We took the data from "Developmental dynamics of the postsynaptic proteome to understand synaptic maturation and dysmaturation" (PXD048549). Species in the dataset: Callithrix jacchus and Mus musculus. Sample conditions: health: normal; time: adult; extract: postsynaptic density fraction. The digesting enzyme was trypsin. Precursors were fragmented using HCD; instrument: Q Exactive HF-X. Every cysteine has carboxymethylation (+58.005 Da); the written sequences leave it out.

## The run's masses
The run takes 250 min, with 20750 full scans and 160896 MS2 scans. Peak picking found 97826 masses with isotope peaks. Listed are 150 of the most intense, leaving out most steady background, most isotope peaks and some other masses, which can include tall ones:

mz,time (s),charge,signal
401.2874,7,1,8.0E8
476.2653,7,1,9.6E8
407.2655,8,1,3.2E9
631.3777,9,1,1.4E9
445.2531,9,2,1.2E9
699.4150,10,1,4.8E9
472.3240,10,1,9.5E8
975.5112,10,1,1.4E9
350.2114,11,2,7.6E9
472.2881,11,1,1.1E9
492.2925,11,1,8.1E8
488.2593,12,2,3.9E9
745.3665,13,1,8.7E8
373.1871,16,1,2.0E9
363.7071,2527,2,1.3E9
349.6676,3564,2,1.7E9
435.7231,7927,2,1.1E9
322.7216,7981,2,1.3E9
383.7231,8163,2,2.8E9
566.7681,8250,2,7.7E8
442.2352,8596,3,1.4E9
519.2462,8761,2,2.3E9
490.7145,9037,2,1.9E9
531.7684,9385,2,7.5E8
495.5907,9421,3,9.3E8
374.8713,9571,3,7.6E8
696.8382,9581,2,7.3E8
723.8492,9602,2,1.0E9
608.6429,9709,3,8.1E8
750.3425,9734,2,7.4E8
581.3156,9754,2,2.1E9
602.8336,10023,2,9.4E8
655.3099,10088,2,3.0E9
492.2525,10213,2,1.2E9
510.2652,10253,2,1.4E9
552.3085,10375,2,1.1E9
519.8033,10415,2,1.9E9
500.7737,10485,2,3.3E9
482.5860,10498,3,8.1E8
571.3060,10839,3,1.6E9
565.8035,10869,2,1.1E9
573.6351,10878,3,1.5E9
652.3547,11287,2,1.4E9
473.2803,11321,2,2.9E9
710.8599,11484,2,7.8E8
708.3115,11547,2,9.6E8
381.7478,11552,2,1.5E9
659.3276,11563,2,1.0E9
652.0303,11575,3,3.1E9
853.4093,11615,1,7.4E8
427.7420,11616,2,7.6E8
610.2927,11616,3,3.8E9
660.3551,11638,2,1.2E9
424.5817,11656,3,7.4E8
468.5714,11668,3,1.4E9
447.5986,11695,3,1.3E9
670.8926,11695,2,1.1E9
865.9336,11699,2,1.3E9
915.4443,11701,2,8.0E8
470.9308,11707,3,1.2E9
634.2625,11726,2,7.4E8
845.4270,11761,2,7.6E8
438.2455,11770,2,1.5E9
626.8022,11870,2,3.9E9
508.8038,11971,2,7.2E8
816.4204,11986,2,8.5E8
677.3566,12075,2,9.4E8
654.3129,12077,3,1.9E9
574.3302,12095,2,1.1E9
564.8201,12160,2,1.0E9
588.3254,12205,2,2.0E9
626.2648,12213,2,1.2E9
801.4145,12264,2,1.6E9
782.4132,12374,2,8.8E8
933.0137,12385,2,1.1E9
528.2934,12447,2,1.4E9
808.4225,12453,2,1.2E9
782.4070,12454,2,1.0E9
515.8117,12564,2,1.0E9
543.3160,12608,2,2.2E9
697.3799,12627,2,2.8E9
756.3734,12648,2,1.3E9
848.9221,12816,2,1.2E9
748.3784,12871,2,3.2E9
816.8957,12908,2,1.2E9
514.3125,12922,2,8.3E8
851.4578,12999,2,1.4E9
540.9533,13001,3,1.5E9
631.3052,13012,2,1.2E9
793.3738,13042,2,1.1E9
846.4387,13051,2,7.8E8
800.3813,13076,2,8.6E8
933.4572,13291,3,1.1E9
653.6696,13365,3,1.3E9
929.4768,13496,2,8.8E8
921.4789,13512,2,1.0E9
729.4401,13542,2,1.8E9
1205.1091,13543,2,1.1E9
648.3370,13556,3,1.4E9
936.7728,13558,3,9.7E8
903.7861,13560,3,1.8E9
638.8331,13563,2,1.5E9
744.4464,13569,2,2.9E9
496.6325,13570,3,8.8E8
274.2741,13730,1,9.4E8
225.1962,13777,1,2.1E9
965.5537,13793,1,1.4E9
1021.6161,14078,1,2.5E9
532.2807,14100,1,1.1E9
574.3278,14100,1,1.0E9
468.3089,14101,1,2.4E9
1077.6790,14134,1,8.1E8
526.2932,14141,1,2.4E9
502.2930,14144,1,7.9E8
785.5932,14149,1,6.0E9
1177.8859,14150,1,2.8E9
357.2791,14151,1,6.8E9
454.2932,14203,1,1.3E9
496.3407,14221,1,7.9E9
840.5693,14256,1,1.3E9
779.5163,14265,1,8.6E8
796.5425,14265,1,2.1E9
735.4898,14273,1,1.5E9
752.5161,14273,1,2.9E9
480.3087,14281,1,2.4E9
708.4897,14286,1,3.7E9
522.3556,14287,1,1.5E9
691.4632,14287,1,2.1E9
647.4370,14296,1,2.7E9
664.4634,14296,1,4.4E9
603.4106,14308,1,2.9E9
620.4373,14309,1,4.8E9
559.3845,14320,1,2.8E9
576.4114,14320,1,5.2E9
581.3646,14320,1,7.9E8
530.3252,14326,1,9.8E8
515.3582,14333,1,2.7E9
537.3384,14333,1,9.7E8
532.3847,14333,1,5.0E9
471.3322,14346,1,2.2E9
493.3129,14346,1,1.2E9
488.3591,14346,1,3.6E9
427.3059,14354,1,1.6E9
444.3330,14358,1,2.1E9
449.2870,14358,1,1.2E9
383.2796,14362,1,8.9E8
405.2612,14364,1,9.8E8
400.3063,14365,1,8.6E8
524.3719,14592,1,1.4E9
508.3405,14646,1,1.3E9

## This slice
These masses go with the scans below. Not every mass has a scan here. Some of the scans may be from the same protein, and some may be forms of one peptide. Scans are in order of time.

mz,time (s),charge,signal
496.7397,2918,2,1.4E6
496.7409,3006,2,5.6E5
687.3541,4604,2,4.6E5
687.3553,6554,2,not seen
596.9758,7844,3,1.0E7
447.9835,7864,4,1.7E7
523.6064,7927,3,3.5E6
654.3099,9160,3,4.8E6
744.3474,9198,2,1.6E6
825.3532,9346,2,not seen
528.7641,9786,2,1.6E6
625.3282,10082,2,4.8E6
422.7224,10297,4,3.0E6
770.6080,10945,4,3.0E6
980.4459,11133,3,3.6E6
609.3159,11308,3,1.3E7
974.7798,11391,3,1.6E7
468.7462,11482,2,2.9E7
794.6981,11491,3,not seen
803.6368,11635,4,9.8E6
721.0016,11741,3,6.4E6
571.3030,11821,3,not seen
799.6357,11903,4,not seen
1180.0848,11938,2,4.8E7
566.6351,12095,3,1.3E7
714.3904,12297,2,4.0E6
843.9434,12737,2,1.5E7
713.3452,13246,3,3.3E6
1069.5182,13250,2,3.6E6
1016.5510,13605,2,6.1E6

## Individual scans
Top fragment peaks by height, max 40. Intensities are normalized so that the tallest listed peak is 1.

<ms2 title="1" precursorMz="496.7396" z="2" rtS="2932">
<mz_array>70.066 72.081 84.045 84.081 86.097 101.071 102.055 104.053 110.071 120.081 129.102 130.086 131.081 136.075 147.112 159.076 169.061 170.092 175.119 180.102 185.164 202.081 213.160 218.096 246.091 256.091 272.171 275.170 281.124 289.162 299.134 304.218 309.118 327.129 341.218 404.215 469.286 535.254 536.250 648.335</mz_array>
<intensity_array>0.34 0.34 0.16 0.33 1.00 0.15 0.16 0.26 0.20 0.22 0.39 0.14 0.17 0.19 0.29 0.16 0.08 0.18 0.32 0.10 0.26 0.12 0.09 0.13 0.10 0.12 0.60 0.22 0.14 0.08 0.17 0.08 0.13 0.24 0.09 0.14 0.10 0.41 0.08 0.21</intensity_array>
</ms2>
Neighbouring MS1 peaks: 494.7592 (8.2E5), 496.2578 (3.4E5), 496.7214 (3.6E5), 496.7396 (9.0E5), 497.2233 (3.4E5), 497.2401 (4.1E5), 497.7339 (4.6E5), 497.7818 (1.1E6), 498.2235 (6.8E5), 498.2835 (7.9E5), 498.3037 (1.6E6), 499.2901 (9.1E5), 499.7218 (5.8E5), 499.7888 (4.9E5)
Shortlist: {"EGSALMEGAK": "99%"}
Protein: Erythrocyte membrane protein band 4.1 like 3 (EPB41L3, F7GJS5)
Explained peaks: y1 +K = 147.112; y3 +GA = 275.170; y4 +E = 404.215; y5 +M = 535.254; y6 +L = 648.335; y1-H2O = 129.102; y1-NH3 = 130.086; b2-H2O = 169.061; b3-H2O = 256.091; b4-H2O = 327.129; a1 = 102.055; a2 = 159.076; imm E-H2O = 84.045; imm K-NH3 = 84.081; imm L/I = 86.097; imm M = 104.053

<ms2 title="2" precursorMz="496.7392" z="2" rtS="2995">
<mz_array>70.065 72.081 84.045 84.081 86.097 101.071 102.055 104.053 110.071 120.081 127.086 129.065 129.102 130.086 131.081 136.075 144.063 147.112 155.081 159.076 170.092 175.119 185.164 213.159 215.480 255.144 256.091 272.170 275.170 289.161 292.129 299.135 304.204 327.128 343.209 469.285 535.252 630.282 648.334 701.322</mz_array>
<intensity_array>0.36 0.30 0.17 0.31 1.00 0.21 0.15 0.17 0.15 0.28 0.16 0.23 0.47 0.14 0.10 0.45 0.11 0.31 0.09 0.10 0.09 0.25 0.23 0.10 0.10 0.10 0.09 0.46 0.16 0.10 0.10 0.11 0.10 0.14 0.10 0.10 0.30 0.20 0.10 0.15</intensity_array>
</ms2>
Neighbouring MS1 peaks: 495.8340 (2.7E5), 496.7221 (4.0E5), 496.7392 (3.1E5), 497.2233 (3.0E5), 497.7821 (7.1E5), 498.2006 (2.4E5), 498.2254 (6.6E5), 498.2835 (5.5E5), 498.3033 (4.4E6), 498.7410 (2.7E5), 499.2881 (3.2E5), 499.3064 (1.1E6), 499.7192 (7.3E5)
The same precursor as scan 1. Shared peaks include scan 1's y1, y3, y5 and y6.
Shortlist: {"EGSALMEGAK": "90%"}
Protein: Erythrocyte membrane protein band 4.1 like 3 (EPB41L3, F7GJS5)
Explained peaks: y1 +K = 147.112; y3 +GA = 275.170; y5 +ME = 535.252; y6 +L = 648.334; y1-H2O = 129.102; y1-NH3 = 130.086; b3-H2O = 256.091; b4-H2O = 327.128; a1 = 102.055; a2 = 159.076; imm E-H2O = 84.045; imm K-NH3 = 84.081; imm L/I = 86.097; imm M = 104.053

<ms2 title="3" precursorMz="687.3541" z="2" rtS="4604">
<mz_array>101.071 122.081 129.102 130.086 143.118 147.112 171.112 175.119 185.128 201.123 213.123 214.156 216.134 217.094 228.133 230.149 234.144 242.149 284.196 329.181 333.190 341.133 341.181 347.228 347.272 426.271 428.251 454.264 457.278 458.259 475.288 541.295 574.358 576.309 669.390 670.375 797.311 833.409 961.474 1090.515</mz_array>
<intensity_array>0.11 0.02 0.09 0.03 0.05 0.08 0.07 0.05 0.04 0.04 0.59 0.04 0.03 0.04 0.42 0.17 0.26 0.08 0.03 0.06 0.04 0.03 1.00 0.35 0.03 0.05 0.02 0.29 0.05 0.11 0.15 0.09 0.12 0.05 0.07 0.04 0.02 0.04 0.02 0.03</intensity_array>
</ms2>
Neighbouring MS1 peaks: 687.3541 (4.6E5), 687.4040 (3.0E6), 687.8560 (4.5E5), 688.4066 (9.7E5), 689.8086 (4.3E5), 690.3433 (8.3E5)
Shortlist: {"AVLEQQETAAASR": "90%"}
Protein: Erythrocyte membrane protein band 4.1 like 3 (EPB41L3, F7GJS5)
Explained peaks: y1 +R = 175.119; y3 +AS = 333.190; y6 +TAA = 576.309; y8 +QE = 833.409; y9 +Q = 961.474; y10 +E = 1090.515; b2 +AV = 171.112; b3 +L = 284.196; b5 +EQ = 541.295; a2 = 143.118; imm Q = 101.071

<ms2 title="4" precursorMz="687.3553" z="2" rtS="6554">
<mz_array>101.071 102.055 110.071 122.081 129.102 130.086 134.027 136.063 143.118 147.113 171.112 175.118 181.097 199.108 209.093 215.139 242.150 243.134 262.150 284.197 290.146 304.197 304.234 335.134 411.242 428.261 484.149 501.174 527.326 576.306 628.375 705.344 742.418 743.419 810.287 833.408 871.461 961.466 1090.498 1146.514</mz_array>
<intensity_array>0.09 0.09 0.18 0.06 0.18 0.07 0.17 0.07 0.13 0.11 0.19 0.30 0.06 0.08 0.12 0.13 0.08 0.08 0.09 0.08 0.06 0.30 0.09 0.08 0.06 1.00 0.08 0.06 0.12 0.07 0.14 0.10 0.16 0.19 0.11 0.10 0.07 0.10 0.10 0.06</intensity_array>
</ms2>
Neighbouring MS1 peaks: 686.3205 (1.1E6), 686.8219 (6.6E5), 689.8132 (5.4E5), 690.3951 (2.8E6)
Same precursor as scan 3, but 33 min later. Shared peaks include scan 3's b2, b3, y1, y6, y8, y9 and y10.
Shortlist: {"AVLEQQETAAASR": "99%"}
Protein: Erythrocyte membrane protein band 4.1 like 3 (EPB41L3, F7GJS5)
Explained peaks: y1 +R = 175.118; y2 +S = 262.150; y6 = 576.306; y7 +E = 705.344; y8 +Q = 833.408; y9 +Q = 961.466; y10 +E = 1090.498; b2 +AV = 171.112; b3 +L = 284.197; a2 = 143.118; imm Q = 101.071; imm E = 102.055
Likely co-fragmented peptide: EPCGGQNTVPGVR/2 at m/z 686.32, with y4 = 428.261; y5 = 527.326; y6 = 628.375; y7 = 742.418

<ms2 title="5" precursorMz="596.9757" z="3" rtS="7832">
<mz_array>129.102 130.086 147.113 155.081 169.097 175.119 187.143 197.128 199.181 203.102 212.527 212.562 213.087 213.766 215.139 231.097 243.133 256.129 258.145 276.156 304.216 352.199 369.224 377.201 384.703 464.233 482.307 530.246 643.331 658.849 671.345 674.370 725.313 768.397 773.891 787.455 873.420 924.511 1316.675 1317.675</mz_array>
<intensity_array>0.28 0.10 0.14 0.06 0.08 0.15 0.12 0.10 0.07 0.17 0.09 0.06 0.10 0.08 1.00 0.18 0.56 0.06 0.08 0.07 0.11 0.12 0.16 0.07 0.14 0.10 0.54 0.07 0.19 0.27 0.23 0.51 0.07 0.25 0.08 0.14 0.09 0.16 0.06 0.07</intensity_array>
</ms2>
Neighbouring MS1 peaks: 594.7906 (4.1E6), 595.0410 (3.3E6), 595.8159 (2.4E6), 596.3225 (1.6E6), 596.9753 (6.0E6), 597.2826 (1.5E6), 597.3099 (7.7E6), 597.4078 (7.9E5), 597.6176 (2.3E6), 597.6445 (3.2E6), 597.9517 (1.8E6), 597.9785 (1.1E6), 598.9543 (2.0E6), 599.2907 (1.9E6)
Shortlist: {"IETEPASHHLPLSTEK": "99%"}
Protein: Erythrocyte membrane protein band 4.1 like 3 (EPB41L3, F7GJS5)
Explained peaks: y1 +K = 147.113; y2 +E = 276.156; y3 +T = 377.201; y4 +S = 464.233; y6 +PL = 674.370; y7 +L = 787.455; y8 +H = 924.511; y12 2+ = 658.849; y14 2+ +TE = 773.891; b2 +IE = 243.133; y1-H2O = 129.102; y1-NH3 = 130.086; y2-H2O = 258.145; a2 = 215.139; int(PA) = 169.097; int(ET-CO) = 203.102; int(ET-H2O) = 213.087; int(ET) = 231.097; int(PAS) = 256.129; int(PASHH) = 530.246; int(PASHHL) = 643.331

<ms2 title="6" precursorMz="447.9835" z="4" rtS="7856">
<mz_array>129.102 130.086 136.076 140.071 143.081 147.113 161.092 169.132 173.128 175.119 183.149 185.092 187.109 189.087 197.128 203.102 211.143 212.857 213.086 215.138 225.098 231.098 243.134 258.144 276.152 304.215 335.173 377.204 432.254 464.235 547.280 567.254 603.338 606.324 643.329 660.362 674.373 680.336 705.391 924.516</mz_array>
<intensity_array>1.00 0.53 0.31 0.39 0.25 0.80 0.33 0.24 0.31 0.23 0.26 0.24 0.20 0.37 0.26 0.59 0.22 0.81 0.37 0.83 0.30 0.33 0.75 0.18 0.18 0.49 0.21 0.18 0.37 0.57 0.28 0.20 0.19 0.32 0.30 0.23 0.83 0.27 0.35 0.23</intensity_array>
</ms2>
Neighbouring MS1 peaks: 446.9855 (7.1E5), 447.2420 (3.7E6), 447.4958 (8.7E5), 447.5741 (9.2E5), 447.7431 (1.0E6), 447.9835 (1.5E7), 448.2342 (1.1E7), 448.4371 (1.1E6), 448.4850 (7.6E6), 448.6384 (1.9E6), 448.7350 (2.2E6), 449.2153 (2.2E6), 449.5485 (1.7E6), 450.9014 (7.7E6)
Same neutral mass as scan 5, in a different charge state and at about the same time. Recurring here: scan 5's b2, y1, y2, y3, y4, y6 and y8.
Shortlist: {"IETEPASHHLPLSTEK": "90%"}
Protein: Erythrocyte membrane protein band 4.1 like 3 (EPB41L3, F7GJS5)
Explained peaks: y1 +K = 147.113; y2 +E = 276.152; y3 +T = 377.204; y4 +S = 464.235; y6 +PL = 674.373; y8 +HL = 924.516; b2 +IE = 243.134; y1-H2O = 129.102; y1-NH3 = 130.086; y2-H2O = 258.144; a2 = 215.138; int(PASHHL) = 643.329

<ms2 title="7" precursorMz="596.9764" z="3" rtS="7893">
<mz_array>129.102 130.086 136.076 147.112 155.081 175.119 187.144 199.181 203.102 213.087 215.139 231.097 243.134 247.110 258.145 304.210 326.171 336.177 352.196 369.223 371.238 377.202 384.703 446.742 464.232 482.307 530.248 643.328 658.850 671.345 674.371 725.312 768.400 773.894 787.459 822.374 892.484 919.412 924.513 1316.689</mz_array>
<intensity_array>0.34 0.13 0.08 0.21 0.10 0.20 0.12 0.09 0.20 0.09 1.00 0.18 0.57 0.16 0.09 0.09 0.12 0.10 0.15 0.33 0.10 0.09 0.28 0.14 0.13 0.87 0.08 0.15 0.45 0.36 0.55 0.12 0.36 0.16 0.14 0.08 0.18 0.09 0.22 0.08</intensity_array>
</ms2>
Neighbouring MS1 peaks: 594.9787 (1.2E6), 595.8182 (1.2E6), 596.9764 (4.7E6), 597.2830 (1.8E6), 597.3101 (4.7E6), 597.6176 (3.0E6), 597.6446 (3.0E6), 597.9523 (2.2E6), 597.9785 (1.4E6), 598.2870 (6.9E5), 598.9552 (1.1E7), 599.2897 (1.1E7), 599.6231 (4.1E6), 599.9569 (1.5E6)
The same precursor as scan 5. Recurring here: scan 5's y1, y3, y4, y6, y7, y8, y12 2+ and y14 2+.
Shortlist: {"IETEPASHHLPLSTEK": "99%"}
Protein: Erythrocyte membrane protein band 4.1 like 3 (EPB41L3, F7GJS5)
Explained peaks: y1 +K = 147.112; y3 +TE = 377.202; y4 +S = 464.232; y6 +PL = 674.371; y7 +L = 787.459; y8 +H = 924.513; y12 = 1316.689; y12 2+ = 658.850; y14 2+ +TE = 773.894; b2 +IE = 243.134; y1-H2O = 129.102; y1-NH3 = 130.086; y2-H2O = 258.145; b3-H2O = 326.171; a2 = 215.139; int(ET-CO) = 203.102; int(ET-H2O) = 213.087; int(ET) = 231.097; int(PASHH) = 530.248; int(PASHHL) = 643.328

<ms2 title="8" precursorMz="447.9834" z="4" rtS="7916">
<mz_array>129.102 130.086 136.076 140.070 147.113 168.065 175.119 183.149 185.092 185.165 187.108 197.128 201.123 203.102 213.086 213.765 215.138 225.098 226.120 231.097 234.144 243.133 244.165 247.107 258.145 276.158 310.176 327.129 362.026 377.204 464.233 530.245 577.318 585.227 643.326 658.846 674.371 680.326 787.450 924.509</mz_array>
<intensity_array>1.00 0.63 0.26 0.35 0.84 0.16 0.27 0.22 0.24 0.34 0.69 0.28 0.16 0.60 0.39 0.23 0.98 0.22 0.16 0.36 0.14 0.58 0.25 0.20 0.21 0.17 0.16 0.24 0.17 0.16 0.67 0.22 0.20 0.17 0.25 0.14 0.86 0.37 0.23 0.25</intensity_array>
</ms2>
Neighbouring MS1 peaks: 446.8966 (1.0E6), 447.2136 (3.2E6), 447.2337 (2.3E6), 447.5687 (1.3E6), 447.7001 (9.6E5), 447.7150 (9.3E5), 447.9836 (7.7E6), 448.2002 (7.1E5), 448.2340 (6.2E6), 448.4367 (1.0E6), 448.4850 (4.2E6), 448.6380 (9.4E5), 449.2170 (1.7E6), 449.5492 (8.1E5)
The same precursor as scan 6. Recurring here: scan 6's b2, y1, y2, y3, y4, y6 and y8.
Shortlist: {"IETEPASHHLPLSTEK": "99%"}
Protein: Erythrocyte membrane protein band 4.1 like 3 (EPB41L3, F7GJS5)
Explained peaks: y1 +K = 147.113; y2 +E = 276.158; y3 +T = 377.204; y4 +S = 464.233; y5 +L = 577.318; y6 +P = 674.371; y7 +L = 787.450; y8 +H = 924.509; y12 2+ = 658.846; b2 +IE = 243.133; y1-H2O = 129.102; y1-NH3 = 130.086; y2-H2O = 258.145; a2 = 215.138; int(LS) = 201.123; int(ET-CO) = 203.102; int(ET-H2O) = 213.086; int(SH) = 225.098; int(ET) = 231.097; int(PASHH) = 530.245; int(PASHHL) = 643.326

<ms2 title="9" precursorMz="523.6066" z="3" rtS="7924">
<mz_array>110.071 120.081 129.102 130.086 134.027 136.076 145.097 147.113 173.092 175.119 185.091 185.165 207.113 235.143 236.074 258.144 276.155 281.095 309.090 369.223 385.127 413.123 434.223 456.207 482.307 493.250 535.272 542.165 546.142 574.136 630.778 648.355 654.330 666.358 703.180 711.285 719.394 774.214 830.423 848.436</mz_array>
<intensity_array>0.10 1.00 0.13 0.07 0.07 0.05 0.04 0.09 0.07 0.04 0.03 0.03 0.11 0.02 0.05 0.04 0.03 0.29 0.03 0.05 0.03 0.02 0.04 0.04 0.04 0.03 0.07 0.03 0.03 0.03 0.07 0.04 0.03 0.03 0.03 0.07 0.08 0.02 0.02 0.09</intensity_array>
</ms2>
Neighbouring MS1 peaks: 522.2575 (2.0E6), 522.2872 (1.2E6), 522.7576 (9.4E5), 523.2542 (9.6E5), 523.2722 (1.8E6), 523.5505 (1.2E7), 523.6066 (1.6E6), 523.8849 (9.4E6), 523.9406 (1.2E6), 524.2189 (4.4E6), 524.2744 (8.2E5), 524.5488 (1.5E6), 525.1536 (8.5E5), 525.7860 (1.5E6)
Shortlist: unknown

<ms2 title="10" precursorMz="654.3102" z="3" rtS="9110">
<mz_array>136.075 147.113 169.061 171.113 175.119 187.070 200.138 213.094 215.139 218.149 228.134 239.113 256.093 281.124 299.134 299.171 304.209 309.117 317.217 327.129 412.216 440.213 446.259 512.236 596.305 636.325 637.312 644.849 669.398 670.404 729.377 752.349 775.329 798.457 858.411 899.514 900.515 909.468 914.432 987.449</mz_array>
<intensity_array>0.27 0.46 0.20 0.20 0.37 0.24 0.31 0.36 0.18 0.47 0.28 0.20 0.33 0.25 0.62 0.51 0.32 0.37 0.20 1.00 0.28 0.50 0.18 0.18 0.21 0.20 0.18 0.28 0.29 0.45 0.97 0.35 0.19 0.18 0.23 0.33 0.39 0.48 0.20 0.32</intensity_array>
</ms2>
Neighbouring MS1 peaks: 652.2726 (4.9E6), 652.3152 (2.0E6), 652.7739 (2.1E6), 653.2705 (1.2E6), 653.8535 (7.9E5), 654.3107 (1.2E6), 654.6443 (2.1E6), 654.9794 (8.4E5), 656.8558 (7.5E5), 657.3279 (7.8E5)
Shortlist: {"EGSALMEGAKEEPGEEVAK": "99%"}
Protein: Erythrocyte membrane protein band 4.1 like 3 (EPB41L3, F7GJS5)
Explained peaks: y1 +K = 147.113; y2 +A = 218.149; y3 +V = 317.217; y4 +E = 446.259; y7 +PGE = 729.377; y8 +E = 858.411; y9 +E = 987.449; y14 2+ = 752.349; b2 +EG = 187.070; b8 = 775.329; y2-H2O = 200.138; b2-H2O = 169.061; b3-H2O = 256.093; b4-H2O = 327.129; b5-H2O = 440.213; int(VA) = 171.113; int(PGEEV) = 512.236

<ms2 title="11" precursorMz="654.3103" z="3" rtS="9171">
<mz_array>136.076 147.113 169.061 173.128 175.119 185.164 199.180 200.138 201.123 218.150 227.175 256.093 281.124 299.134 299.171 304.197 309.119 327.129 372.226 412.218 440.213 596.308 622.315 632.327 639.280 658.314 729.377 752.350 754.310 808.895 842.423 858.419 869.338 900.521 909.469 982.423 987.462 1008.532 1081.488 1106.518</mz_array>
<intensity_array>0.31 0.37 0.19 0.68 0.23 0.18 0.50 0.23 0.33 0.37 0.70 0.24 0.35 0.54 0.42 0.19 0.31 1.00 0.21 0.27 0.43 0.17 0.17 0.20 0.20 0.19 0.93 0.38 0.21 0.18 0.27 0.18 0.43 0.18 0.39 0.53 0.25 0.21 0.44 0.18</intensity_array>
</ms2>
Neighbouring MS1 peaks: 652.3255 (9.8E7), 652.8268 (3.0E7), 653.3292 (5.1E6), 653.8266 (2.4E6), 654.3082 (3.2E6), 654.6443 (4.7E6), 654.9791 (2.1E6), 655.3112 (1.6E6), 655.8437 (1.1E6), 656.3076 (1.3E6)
The same precursor as scan 10. Recurring here: that scan's y1, y2, y7, y8, y9 and y14 2+.
Shortlist: {"EGSALMEGAKEEPGEEVAK": "99%"}
Protein: Erythrocyte membrane protein band 4.1 like 3 (EPB41L3, F7GJS5)
Explained peaks: y1 +K = 147.113; y2 +A = 218.150; y6 = 632.327; y7 +P = 729.377; y8 +E = 858.419; y9 +E = 987.462; y12 2+ +GAK = 622.315; y14 2+ +ME = 752.350; y15 2+ +L = 808.895; y2-H2O = 200.138; y2-NH3 = 201.123; b2-H2O = 169.061; b3-H2O = 256.093; b4-H2O = 327.129; b5-H2O = 440.213

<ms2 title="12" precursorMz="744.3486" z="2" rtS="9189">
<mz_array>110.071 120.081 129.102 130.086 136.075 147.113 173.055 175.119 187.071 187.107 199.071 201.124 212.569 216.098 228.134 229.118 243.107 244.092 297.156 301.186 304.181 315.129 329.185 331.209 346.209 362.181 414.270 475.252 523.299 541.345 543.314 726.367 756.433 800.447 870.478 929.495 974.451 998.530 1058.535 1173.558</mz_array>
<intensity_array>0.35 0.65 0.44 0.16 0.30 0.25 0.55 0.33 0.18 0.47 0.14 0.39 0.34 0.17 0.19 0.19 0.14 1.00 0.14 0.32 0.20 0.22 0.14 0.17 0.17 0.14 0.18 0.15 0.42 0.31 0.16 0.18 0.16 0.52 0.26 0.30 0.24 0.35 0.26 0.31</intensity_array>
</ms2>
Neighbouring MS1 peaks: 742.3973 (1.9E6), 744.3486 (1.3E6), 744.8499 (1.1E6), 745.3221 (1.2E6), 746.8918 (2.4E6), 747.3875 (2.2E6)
Shortlist: {"DGAADEEGTVELGPK": "99%"}
Protein: PTPRF interacting protein alpha 4 (PPFIA4, F7FQE1)
Explained peaks: y1 +K = 147.113; y3 +GP = 301.186; y4 +L = 414.270; y5 +E = 543.314; y8 +GTV = 800.447; y9 +E = 929.495; y10 +E = 1058.535; y11 +D = 1173.558; b2 +DG = 173.055; b3 +A = 244.092; b4 +A = 315.129; y1-H2O = 129.102; y1-NH3 = 130.086; a3 = 216.098

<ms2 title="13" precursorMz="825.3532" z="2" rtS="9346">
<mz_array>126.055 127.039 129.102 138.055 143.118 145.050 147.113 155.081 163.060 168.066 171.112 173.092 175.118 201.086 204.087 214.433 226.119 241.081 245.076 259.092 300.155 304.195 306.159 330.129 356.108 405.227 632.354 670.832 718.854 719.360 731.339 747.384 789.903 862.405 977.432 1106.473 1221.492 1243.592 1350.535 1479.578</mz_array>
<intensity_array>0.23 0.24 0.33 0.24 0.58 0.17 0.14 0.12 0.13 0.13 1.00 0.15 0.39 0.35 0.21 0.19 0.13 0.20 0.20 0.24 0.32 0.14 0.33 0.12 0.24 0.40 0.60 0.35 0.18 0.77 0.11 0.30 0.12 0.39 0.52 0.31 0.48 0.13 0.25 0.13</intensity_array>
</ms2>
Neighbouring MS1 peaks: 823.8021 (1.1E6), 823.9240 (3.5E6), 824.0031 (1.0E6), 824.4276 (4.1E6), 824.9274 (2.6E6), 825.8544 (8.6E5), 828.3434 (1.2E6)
Shortlist: {"VAEEDEDDDGGIVMR": "99%"}
Protein: Sodium/hydrogen exchanger (SLC9A1, F6ZMV1)
Explained peaks: y1 +R = 175.118; y2 +M = 306.159; y3 +V = 405.227; y6 +GGI = 632.354; y7 +D = 747.384; y8 +D = 862.405; y9 +D = 977.432; y10 +E = 1106.473; y11 +D = 1221.492; y12 +E = 1350.535; y13 +E = 1479.578; b2 +VA = 171.112; b3 +E = 300.155; a2 = 143.118; int(AE-CO) = 173.092; int(AE) = 201.086; int(EE-H2O) = 241.081; int(ED) = 245.076; int(EE) = 259.092; int(AEE) = 330.129

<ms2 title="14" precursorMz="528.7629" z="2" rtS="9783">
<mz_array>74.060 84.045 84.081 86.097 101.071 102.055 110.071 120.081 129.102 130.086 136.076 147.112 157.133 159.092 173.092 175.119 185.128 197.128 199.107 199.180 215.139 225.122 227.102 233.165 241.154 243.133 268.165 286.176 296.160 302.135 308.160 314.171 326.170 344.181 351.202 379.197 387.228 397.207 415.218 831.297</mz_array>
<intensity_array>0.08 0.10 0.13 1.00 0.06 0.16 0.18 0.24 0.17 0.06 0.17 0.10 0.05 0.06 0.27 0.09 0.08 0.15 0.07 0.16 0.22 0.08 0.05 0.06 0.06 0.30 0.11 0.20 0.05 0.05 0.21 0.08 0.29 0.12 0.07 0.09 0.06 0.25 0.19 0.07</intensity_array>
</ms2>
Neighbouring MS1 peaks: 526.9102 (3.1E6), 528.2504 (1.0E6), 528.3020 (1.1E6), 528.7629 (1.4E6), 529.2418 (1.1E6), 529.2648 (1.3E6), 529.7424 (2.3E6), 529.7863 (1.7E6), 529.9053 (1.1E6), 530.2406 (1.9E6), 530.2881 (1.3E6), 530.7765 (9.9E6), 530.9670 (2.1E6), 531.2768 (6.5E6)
Shortlist: {"(-17.03)-QLEGQLEEK": "90%"}
Protein: PTPRF interacting protein alpha 4 (PPFIA4, F7FQE1)
Explained peaks: y1 +K = 147.112; b2 +(-17.03)-QL = 225.122; y1-H2O = 129.102; y1-NH3 = 130.086; a1 = 84.045; a2 = 197.128; a3 = 326.170; imm K-NH3 = 84.081; imm L/I = 86.097; imm Q = 101.071; imm E = 102.055

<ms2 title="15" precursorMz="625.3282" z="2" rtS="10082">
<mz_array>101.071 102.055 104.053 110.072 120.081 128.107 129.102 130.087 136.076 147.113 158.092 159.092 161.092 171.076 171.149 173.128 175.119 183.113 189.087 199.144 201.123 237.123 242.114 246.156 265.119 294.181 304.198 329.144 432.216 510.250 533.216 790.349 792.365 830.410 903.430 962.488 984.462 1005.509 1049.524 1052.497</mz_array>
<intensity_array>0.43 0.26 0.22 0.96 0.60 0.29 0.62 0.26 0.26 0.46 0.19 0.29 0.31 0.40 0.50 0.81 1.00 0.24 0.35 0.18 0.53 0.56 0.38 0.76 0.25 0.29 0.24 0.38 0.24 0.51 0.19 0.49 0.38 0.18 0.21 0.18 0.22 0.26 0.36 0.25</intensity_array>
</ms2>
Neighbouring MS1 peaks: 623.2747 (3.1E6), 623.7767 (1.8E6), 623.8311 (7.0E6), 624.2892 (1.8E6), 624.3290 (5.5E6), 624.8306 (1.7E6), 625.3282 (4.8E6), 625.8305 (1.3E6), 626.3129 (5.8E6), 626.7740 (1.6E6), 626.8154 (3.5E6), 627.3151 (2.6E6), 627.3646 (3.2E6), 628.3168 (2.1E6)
Shortlist: {"VTSGSMEALNLK": "90%"}
Protein: PTPRF interacting protein alpha 4 (PPFIA4, F7FQE1)
Explained peaks: y1 +K = 147.113; y9 = 962.488; y10 +S = 1049.524; b2 +VT = 201.123; b5 +SGS = 432.216; y1-H2O = 129.102; y1-NH3 = 130.087; b2-H2O = 183.113; a2 = 173.128; imm E = 102.055; imm M = 104.053

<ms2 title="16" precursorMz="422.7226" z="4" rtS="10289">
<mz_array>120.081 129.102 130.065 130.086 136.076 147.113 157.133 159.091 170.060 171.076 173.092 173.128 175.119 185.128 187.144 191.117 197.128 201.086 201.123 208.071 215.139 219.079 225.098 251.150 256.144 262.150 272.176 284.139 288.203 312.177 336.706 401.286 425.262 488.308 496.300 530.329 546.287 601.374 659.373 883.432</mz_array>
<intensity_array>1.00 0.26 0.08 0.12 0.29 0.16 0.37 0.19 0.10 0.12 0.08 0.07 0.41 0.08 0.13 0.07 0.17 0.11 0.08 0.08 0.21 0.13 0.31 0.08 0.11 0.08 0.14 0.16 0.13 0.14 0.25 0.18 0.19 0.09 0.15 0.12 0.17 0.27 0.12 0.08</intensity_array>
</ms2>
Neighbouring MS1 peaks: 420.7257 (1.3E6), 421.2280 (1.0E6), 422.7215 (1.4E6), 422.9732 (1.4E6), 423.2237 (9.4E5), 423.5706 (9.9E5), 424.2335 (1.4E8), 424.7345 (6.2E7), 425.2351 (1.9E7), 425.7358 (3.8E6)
Shortlist: {"ALSHPWIDGNTALHR": "90%"}
Protein: Calcium/calmodulin-dependent protein kinase type 1G (CAMK1G, A0A8I4A261)
Explained peaks: y1 +R = 175.119; y2 +H = 312.177; y3 +L = 425.262; y4 +A = 496.300; y8 = 883.432; b2 +AL = 185.128; a2 = 157.133; imm W = 159.091

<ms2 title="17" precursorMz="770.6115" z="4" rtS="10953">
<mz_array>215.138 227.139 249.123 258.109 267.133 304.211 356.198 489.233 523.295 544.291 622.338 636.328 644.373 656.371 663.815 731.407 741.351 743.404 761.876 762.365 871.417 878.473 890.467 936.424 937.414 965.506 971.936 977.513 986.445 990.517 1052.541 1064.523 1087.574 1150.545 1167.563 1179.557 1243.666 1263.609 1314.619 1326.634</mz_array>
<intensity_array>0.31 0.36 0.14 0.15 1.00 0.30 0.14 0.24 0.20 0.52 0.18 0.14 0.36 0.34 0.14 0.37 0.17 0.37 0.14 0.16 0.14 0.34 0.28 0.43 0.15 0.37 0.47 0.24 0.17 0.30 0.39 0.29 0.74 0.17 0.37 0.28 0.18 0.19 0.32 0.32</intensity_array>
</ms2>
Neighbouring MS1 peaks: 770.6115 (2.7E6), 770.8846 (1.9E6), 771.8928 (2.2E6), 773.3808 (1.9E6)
Shortlist: {"RVMHASGDASYTAGDGGDATAPPTFPGASSVK picked at isotope +1": "60%"}
Protein: Erythrocyte membrane protein band 4.1 like 3 (EPB41L3, F7GJS5), if the peptide is right
Explained peaks: y10 = 990.517; y11 +P = 1087.574; y11 2+ = 544.291

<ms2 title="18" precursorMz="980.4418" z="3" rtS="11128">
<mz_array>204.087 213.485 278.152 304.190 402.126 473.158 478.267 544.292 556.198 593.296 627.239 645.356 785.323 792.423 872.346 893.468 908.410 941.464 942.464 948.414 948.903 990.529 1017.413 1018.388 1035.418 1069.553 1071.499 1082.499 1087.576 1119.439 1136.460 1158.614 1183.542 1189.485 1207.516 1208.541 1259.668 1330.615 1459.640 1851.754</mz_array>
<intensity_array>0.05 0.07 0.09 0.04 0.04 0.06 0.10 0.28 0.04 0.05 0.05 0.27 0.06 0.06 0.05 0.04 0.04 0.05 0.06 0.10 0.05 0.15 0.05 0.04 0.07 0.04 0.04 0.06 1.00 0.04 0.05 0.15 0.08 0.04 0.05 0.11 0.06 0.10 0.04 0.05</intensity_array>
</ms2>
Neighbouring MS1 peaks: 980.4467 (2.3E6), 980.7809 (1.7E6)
Shortlist: {"VM(+15.99)HASGDASYTAGDGGDATAPPTFPGASSVK picked at isotope +1": "90%"}
Protein: Erythrocyte membrane protein band 4.1 like 3 (EPB41L3, F7GJS5)
Explained peaks: y7 = 645.356; y8 +F = 792.423; y9 +T = 893.468; y10 +P = 990.529; y11 +P = 1087.576; y11 2+ = 544.292; y12 +A = 1158.614; y13 +T = 1259.668; b8 = 785.323; b9 +S = 872.346; b10 +Y = 1035.418; b11 +T = 1136.460; b12 +A = 1207.516; b20 = 1851.754; y11-H2O = 1069.553; b10-H2O = 1017.413; b12-H2O = 1189.485

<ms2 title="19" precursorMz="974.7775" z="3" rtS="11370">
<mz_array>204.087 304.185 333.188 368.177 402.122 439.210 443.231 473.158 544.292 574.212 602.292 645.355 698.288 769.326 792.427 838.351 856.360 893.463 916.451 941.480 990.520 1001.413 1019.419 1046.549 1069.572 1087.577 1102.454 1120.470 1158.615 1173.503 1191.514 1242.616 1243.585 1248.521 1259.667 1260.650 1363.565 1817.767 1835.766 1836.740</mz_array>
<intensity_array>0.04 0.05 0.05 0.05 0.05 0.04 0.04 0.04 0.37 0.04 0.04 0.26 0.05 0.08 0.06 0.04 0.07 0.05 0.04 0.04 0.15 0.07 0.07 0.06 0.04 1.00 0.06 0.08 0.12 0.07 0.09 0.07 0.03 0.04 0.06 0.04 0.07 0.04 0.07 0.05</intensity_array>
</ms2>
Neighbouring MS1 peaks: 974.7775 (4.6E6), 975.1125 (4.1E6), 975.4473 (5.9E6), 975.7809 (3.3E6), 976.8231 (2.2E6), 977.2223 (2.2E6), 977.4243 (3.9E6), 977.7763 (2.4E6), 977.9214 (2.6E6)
Shortlist: {"VMHASGDASYTAGDGGDATAPPTFPGASSVK": "99%"}
Protein: Erythrocyte membrane protein band 4.1 like 3 (EPB41L3, F7GJS5)
Explained peaks: y7 = 645.355; y8 +F = 792.427; y9 +T = 893.463; y10 +P = 990.520; y11 +P = 1087.577; y11 2+ = 544.292; y12 +A = 1158.615; y13 +T = 1259.667; b3 +VMH = 368.177; b4 +A = 439.210; b7 +SGD = 698.288; b8 +A = 769.326; b9 +S = 856.360; b10 +Y = 1019.419; b11 +T = 1120.470; b12 +A = 1191.514; b13 +G = 1248.521; b14 +D = 1363.565; b20 = 1835.766; y11-H2O = 1069.572; y13-NH3 = 1242.616; b9-H2O = 838.351; b10-H2O = 1001.413; b11-H2O = 1102.454; b12-H2O = 1173.503; b20-H2O = 1817.767; int(PPTF) = 443.231

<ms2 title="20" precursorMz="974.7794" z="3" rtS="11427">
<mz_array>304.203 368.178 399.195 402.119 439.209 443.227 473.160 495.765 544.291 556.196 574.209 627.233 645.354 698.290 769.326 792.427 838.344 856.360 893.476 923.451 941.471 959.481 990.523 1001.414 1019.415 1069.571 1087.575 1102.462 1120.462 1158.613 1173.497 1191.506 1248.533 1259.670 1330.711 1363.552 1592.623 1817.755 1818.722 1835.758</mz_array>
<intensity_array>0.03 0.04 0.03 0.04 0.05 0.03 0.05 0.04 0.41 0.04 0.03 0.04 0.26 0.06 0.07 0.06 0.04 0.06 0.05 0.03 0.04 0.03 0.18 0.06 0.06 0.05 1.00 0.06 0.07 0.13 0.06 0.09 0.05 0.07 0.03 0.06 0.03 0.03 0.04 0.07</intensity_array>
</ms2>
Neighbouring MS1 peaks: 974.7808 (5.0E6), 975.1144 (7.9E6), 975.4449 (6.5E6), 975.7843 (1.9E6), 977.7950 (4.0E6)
The same precursor as scan 19. The peaks in common include scan 19's y7, y8, y9, y10, y11, y11 2+, y12 and y13.
Shortlist: {"VMHASGDASYTAGDGGDATAPPTFPGASSVK": "99%"}
Protein: Erythrocyte membrane protein band 4.1 like 3 (EPB41L3, F7GJS5)
Explained peaks: y7 = 645.354; y8 +F = 792.427; y9 +T = 893.476; y10 +P = 990.523; y10 2+ = 495.765; y11 +P = 1087.575; y11 2+ = 544.291; y12 +A = 1158.613; y13 +T = 1259.670; b3 +VMH = 368.178; b4 +A = 439.209; b7 +SGD = 698.290; b8 +A = 769.326; b9 +S = 856.360; b10 +Y = 1019.415; b11 +T = 1120.462; b12 +A = 1191.506; b13 +G = 1248.533; b14 +D = 1363.552; b17 +GGD = 1592.623; b20 +ATA = 1835.758; y11-H2O = 1069.571; b9-H2O = 838.344; b10-H2O = 1001.414; b11-H2O = 1102.462; b12-H2O = 1173.497; int(PPTF) = 443.227

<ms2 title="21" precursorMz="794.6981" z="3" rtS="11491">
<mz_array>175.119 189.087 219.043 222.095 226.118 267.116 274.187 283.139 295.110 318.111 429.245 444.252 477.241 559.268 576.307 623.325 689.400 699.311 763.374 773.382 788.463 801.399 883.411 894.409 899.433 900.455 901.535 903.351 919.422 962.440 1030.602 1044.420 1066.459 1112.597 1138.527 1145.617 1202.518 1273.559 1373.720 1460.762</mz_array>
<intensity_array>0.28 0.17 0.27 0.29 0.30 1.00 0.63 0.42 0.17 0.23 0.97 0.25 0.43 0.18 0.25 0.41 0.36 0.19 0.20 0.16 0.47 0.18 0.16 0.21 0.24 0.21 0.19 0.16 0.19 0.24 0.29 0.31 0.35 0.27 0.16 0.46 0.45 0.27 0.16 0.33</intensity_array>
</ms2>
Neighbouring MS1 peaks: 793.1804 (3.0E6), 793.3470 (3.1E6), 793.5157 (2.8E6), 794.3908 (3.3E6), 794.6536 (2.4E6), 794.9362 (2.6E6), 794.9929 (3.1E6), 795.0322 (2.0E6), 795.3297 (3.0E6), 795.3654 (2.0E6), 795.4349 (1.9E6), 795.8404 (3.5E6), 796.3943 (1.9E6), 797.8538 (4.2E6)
Shortlist: {"TSSGNVWVTHEEM(+15.99)ETLETSTK": "60%"}
Protein: PTPRF interacting protein alpha 4 (PPFIA4, F7FQE1), if the peptide is right
Explained peaks: y5 2+ = 283.139; b2 +TS = 189.087
Likely co-fragmented peptide: KSDIDEIVLVGGSTR/2 at m/z 794.93, with y1 = 175.119; y5 = 477.241; b5 = 559.268; y6 = 576.307; y8 = 788.463; b7 = 801.399; y11 = 1145.617; y13 = 1373.720; y14 = 1460.762

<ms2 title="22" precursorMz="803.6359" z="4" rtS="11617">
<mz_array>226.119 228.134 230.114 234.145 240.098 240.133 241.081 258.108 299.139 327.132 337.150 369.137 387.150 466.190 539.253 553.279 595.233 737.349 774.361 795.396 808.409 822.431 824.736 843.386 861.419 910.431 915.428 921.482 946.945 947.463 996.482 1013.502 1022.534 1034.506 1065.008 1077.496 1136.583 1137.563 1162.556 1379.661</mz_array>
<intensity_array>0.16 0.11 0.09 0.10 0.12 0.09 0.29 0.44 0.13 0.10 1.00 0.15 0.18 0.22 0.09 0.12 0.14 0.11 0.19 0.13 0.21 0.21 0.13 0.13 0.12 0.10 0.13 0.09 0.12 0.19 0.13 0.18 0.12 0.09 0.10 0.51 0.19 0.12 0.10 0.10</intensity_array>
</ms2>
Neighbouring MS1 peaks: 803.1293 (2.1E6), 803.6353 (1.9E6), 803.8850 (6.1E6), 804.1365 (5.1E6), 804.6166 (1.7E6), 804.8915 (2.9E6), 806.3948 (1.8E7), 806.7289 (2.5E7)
Shortlist: {"EPQEEQSAAIHVSETLEQKPHFESSM(+15.99)VK": "60%"}
Protein: Erythrocyte membrane protein band 4.1 like 3 (EPB41L3, F7GJS5), if the peptide is right
Explained peaks: y7 = 843.386; y9 +PH = 1077.496; y9 2+ = 539.253; y16 2+ = 946.945; y17 2+ +V = 996.482; y18 2+ +H = 1065.008; y21 3+ +AAI = 795.396; y9-CH4SO = 1013.502; b3-H2O = 337.150; b4-H2O = 466.190; b5-H2O = 595.233; int(SAA) = 230.114; int(QEE-H2O) = 369.137; int(QEE) = 387.150

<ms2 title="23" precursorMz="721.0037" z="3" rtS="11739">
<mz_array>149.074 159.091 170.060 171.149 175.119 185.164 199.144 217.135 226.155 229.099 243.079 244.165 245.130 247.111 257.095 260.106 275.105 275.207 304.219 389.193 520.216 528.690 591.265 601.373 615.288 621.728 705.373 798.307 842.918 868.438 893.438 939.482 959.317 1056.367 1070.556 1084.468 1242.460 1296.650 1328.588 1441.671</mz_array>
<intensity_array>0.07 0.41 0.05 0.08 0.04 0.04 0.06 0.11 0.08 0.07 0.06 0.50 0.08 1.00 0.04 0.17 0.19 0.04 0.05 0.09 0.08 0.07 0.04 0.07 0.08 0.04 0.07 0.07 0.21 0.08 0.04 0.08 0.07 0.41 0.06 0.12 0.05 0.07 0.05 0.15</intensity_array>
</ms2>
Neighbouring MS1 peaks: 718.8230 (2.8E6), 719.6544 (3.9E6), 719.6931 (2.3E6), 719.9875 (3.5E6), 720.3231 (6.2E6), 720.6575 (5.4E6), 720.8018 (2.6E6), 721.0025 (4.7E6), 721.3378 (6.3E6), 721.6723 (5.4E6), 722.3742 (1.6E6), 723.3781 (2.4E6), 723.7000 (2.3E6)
Shortlist: {"CLSDPGPHPEPGEGEPFIPK": "90%"}
Protein: Sodium/hydrogen exchanger (SLC9A1, F6ZMV1)
Explained peaks: y2 +PK = 244.165; y5 +PFI = 601.373; y10 = 1070.556; y12 +PE = 1296.650; y16 2+ = 842.918; b2 +CL = 275.105; y2-H2O = 226.155; b2-H2O = 257.095; a2 = 247.111; int(PF-CO) = 217.135; int(PF) = 245.130; int(PGPH) = 389.193; int(PGPHPE) = 615.288

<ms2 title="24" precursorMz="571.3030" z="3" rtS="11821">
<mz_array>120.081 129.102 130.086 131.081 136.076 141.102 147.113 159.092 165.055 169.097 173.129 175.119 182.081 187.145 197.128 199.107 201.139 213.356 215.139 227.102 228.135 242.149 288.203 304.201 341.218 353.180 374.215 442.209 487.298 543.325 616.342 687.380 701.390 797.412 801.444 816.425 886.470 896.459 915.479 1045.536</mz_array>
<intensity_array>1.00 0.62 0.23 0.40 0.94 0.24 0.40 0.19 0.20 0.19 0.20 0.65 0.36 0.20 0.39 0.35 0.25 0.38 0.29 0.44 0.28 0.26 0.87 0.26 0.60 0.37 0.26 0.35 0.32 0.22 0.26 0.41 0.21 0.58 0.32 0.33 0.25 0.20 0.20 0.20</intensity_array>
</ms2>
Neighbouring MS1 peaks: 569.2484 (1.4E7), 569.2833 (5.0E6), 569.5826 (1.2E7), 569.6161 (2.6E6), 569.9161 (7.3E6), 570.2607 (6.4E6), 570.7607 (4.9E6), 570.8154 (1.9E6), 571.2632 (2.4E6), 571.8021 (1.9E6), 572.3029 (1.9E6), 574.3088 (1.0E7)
Shortlist: {"RAETLPEVEAELAQR": "99%"}
Protein: PTPRF interacting protein alpha 4 (PPFIA4, F7FQE1)
Explained peaks: y1 +R = 175.119; y3 +AQ = 374.215; y4 +L = 487.298; y5 +E = 616.342; y6 +A = 687.380; y7 +E = 816.425; b7 = 797.412

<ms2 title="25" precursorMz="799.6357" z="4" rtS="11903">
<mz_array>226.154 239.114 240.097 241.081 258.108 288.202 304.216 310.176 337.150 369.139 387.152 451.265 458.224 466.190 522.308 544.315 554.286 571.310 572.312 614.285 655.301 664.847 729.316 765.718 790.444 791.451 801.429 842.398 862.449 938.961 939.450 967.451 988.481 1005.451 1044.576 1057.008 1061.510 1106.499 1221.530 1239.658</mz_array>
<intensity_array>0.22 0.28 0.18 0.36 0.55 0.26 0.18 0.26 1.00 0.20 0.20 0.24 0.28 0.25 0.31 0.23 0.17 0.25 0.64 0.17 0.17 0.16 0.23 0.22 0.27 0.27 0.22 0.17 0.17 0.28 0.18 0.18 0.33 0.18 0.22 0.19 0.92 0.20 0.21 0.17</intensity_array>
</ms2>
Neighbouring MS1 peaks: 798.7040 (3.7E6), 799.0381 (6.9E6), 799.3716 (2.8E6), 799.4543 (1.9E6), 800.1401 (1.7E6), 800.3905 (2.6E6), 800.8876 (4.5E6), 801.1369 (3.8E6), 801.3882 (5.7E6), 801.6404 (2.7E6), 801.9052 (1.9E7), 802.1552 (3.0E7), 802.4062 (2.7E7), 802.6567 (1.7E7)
Shortlist: {"EPQEEQSAAIHVSETLEQKPHFESSMVK": "60%"}
Protein: Erythrocyte membrane protein band 4.1 like 3 (EPB41L3, F7GJS5), if the peptide is right
Explained peaks: y9 = 1061.510; y14 3+ = 554.286; y16 2+ +SE = 938.961; y17 2+ +V = 988.481; y18 2+ +H = 1057.008; b3-H2O = 337.150; b4-H2O = 466.190; int(QEE-H2O) = 369.139; int(QEE) = 387.152

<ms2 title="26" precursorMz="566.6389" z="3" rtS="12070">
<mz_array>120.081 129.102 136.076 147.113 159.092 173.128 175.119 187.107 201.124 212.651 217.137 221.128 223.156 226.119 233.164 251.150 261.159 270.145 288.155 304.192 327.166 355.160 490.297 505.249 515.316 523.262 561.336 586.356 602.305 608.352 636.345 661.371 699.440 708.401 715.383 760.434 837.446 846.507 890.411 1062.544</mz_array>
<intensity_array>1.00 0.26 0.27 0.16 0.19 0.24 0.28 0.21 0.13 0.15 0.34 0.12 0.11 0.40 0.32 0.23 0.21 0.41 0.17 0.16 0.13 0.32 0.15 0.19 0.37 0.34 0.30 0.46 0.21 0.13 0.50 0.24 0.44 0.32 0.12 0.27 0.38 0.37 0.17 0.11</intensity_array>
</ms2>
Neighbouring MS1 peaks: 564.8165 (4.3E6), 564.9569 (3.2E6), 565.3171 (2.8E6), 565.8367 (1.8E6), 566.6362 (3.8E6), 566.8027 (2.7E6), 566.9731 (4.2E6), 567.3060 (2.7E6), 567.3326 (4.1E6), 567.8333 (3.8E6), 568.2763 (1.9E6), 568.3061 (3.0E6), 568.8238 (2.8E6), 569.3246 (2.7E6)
Shortlist: {"HLNSALPQEFATLTR": "99%"}
Protein: PTPRF interacting protein alpha 4 (PPFIA4, F7FQE1)
Explained peaks: y1 +R = 175.119; y4 +TLT = 490.297; y5 +A = 561.336; y6 +F = 708.401; y7 +E = 837.446; b2 +HL = 251.150; b5 +NSA = 523.262; b6 +L = 636.345; b5-H2O = 505.249; b7-H2O = 715.383; a2 = 223.156; a6 = 608.352; int(PQE) = 355.160; imm F = 120.081
Likely co-fragmented peptide: SSLFLAPSALK/2 at m/z 567.33, with y1 = 147.113; b3 = 288.155; y5 = 515.316; y6 = 586.356; y7 = 699.440; y8 = 846.507

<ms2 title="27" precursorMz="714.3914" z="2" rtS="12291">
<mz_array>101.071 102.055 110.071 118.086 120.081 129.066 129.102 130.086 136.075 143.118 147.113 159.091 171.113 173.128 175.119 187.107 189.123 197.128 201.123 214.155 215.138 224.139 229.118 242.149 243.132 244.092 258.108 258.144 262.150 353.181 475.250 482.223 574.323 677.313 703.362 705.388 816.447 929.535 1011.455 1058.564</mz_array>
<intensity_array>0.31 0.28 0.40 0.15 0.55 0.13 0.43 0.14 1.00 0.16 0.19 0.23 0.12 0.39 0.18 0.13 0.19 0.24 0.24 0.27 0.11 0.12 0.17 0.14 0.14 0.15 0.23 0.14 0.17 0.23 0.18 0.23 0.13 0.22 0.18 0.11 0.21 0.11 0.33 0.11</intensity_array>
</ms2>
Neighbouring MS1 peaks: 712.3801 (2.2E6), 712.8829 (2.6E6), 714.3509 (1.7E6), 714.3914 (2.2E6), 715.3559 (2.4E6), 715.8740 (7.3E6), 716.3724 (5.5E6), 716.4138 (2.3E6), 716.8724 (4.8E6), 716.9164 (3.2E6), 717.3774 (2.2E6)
Shortlist: {"QLQELLEVAEQK": "99%"}
Protein: PTPRF interacting protein alpha 4 (PPFIA4, F7FQE1)
Explained peaks: y1 +K = 147.113; y4 +AEQ = 475.250; y5 +V = 574.323; y6 +E = 703.362; y7 +L = 816.447; y8 +L = 929.535; y9 +E = 1058.564; b2 +QL = 242.149; y1-H2O = 129.102; y1-NH3 = 130.086; y2-NH3 = 258.144; b2-H2O = 224.139; b3-NH3 = 353.181; b4-NH3 = 482.223; a1 = 101.071; a2 = 214.155; parent-H2O 2+ = 705.388; imm E = 102.055

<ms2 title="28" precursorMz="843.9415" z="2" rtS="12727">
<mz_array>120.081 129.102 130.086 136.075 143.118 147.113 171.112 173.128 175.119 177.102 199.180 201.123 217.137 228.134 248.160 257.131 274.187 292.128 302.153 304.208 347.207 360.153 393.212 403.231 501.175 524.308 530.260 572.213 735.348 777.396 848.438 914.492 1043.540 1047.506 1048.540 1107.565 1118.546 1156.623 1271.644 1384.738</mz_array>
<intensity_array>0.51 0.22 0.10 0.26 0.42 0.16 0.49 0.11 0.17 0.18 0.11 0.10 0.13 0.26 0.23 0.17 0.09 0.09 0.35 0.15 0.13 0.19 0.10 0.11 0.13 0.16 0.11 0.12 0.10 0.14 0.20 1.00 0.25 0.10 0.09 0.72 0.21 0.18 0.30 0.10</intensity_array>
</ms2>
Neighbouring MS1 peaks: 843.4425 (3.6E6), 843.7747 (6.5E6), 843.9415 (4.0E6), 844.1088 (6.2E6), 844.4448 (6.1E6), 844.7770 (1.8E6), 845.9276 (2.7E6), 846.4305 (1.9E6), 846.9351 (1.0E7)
Shortlist: {"AVMIDLEPTVVDEVR picked at isotope +1": "90%"}
Protein: Tubulin alpha chain (TUBA8, A0A8J8Y5Z1)
Explained peaks: y1 +R = 175.119; y2 +V = 274.187; y3 +E = 403.231; y8 = 914.492; y9 +E = 1043.540; y10 +L = 1156.623; y11 +D = 1271.644; y12 +I = 1384.738; b2 +AV = 171.112; b3 +M = 302.153; b5 +ID = 530.260; a2 = 143.118; int(TV-CO) = 173.128; int(TV) = 201.123

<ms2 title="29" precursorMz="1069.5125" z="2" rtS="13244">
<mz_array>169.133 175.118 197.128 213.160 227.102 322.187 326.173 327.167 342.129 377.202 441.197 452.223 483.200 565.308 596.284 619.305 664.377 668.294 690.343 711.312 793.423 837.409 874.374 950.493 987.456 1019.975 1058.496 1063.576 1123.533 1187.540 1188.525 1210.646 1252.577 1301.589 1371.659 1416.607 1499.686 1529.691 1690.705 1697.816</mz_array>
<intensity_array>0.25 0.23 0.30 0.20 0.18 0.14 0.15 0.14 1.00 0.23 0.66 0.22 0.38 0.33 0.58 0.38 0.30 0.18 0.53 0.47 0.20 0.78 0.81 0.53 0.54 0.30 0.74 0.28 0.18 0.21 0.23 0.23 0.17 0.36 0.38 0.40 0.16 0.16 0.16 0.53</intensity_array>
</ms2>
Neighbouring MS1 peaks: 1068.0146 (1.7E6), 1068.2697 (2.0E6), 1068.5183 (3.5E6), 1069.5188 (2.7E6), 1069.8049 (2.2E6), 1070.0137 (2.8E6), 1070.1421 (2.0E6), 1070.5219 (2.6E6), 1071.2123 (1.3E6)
Shortlist: {"VPEDPTQCFLLFANQTEK": "99%"}
Protein: NADH-cytochrome b5 reductase (CYB5R1, A0A8I3WQP6)
Explained peaks: y3 +TEK = 377.202; y5 +NQ = 619.305; y6 +A = 690.343; y7 +F = 837.409; y8 +L = 950.493; y9 +L = 1063.576; y10 +F = 1210.646; y11 +C = 1371.659; y14 +PTQ = 1697.816; y17 2+ +PED = 1019.975; b2 +VP = 197.128; b3 +E = 326.173; b4 +D = 441.197; b10 = 1188.525; a2 = 169.133; int(PE) = 227.102; int(PTQ) = 327.167; int(PED) = 342.129

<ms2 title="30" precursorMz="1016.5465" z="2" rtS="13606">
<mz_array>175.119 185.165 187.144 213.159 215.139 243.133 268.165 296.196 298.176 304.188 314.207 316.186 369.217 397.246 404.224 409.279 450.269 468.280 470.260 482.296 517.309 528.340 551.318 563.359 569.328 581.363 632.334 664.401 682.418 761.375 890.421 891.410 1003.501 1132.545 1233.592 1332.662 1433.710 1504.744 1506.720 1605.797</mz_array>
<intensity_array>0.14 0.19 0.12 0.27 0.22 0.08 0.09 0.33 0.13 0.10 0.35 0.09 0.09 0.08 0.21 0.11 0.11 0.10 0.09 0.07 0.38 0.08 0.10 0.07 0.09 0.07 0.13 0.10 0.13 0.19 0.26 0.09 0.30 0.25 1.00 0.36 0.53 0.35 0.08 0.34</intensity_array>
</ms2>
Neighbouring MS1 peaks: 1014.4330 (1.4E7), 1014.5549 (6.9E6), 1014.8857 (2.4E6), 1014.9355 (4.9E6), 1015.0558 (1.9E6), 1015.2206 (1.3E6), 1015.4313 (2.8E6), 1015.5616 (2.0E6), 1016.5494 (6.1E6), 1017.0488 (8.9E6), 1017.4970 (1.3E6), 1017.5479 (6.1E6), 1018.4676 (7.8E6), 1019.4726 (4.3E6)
Shortlist: {"LVTLTATVTELEEDLGTAR": "99%"}
Protein: PTPRF interacting protein alpha 4 (PPFIA4, F7FQE1)
Explained peaks: y1 +R = 175.119; y4 +GTA = 404.224; y5 +L = 517.309; y6 +D = 632.334; y7 +E = 761.375; y8 +E = 890.421; y9 +L = 1003.501; y10 +E = 1132.545; y11 +T = 1233.592; y12 +V = 1332.662; y13 +T = 1433.710; y14 +A = 1504.744; y15 +T = 1605.797; b2 +LV = 213.159; b3 +T = 314.207; b5 +LT = 528.340; b3-H2O = 296.196; b4-H2O = 409.279; b6-H2O = 581.363; b7-H2O = 682.418; a2 = 185.165; int(TL-CO) = 187.144; int(TL) = 215.139; int(EL) = 243.133; int(TLT-H2O) = 298.176; int(TLT) = 316.186

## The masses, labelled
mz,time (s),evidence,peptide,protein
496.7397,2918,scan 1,EGSALMEGAK,EPB41L3
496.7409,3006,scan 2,EGSALMEGAK,EPB41L3
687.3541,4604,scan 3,AVLEQQETAAASR,EPB41L3
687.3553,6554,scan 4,AVLEQQETAAASR,EPB41L3
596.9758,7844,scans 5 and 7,IETEPASHHLPLSTEK,EPB41L3
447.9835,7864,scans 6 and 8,IETEPASHHLPLSTEK,EPB41L3
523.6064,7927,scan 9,unknown,-
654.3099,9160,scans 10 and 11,EGSALMEGAKEEPGEEVAK,EPB41L3
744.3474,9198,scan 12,DGAADEEGTVELGPK,PPFIA4
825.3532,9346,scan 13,VAEEDEDDDGGIVMR,SLC9A1
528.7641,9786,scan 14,(-17.03)-QLEGQLEEK,PPFIA4
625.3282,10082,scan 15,VTSGSMEALNLK,PPFIA4
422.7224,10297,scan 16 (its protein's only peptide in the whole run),ALSHPWIDGNTALHR,CAMK1G (rests on one peptide)
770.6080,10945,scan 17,RVMHASGDASYTAGDGGDATAPPTFPGASSVK picked at isotope +1 (uncertain),"EPB41L3, if the peptide is right"
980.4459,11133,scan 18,VM(+15.99)HASGDASYTAGDGGDATAPPTFPGASSVK picked at isotope +1,EPB41L3
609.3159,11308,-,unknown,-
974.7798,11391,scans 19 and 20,VMHASGDASYTAGDGGDATAPPTFPGASSVK,EPB41L3
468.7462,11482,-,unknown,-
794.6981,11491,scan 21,TSSGNVWVTHEEM(+15.99)ETLETSTK (uncertain),"PPFIA4, if the peptide is right"
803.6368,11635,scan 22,EPQEEQSAAIHVSETLEQKPHFESSM(+15.99)VK (uncertain),"EPB41L3, if the peptide is right"
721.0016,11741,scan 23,CLSDPGPHPEPGEGEPFIPK,SLC9A1
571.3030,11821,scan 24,RAETLPEVEAELAQR,PPFIA4
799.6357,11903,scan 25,EPQEEQSAAIHVSETLEQKPHFESSMVK (uncertain),"EPB41L3, if the peptide is right"
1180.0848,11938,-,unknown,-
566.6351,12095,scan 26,HLNSALPQEFATLTR,PPFIA4
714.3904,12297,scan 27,QLQELLEVAEQK,PPFIA4
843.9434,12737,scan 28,AVMIDLEPTVVDEVR picked at isotope +1,TUBA8
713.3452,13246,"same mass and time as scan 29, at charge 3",VPEDPTQCFLLFANQTEK,CYB5R1
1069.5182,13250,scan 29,VPEDPTQCFLLFANQTEK,CYB5R1
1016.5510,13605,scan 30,LVTLTATVTELEEDLGTAR,PPFIA4

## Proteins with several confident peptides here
- Scans 1, 2, 3, 4, 5, 6, 7, 8, 10, 11, 18, 19 and 20: 5 peptides of Erythrocyte membrane protein band 4.1 like 3 (EPB41L3, F7GJS5). These scans cover residues 659-674, 687-717 and 720-751 of its 862 residues. Scans 17, 22 and 25 may belong here too.
- Scans 12, 14, 15, 24, 26, 27 and 30: 7 peptides of PTPRF interacting protein alpha 4 (PPFIA4, F7FQE1). These scans cover residues 71-85, 204-218, 249-267, 342-353, 360-374, 394-402 and 602-613 of its 1177 residues. Scan 21 may belong here too.
- Scans 13 and 23: 2 peptides of Sodium/hydrogen exchanger (SLC9A1, F6ZMV1). These scans cover residues 751-765 and 794-813 of its 815 residues.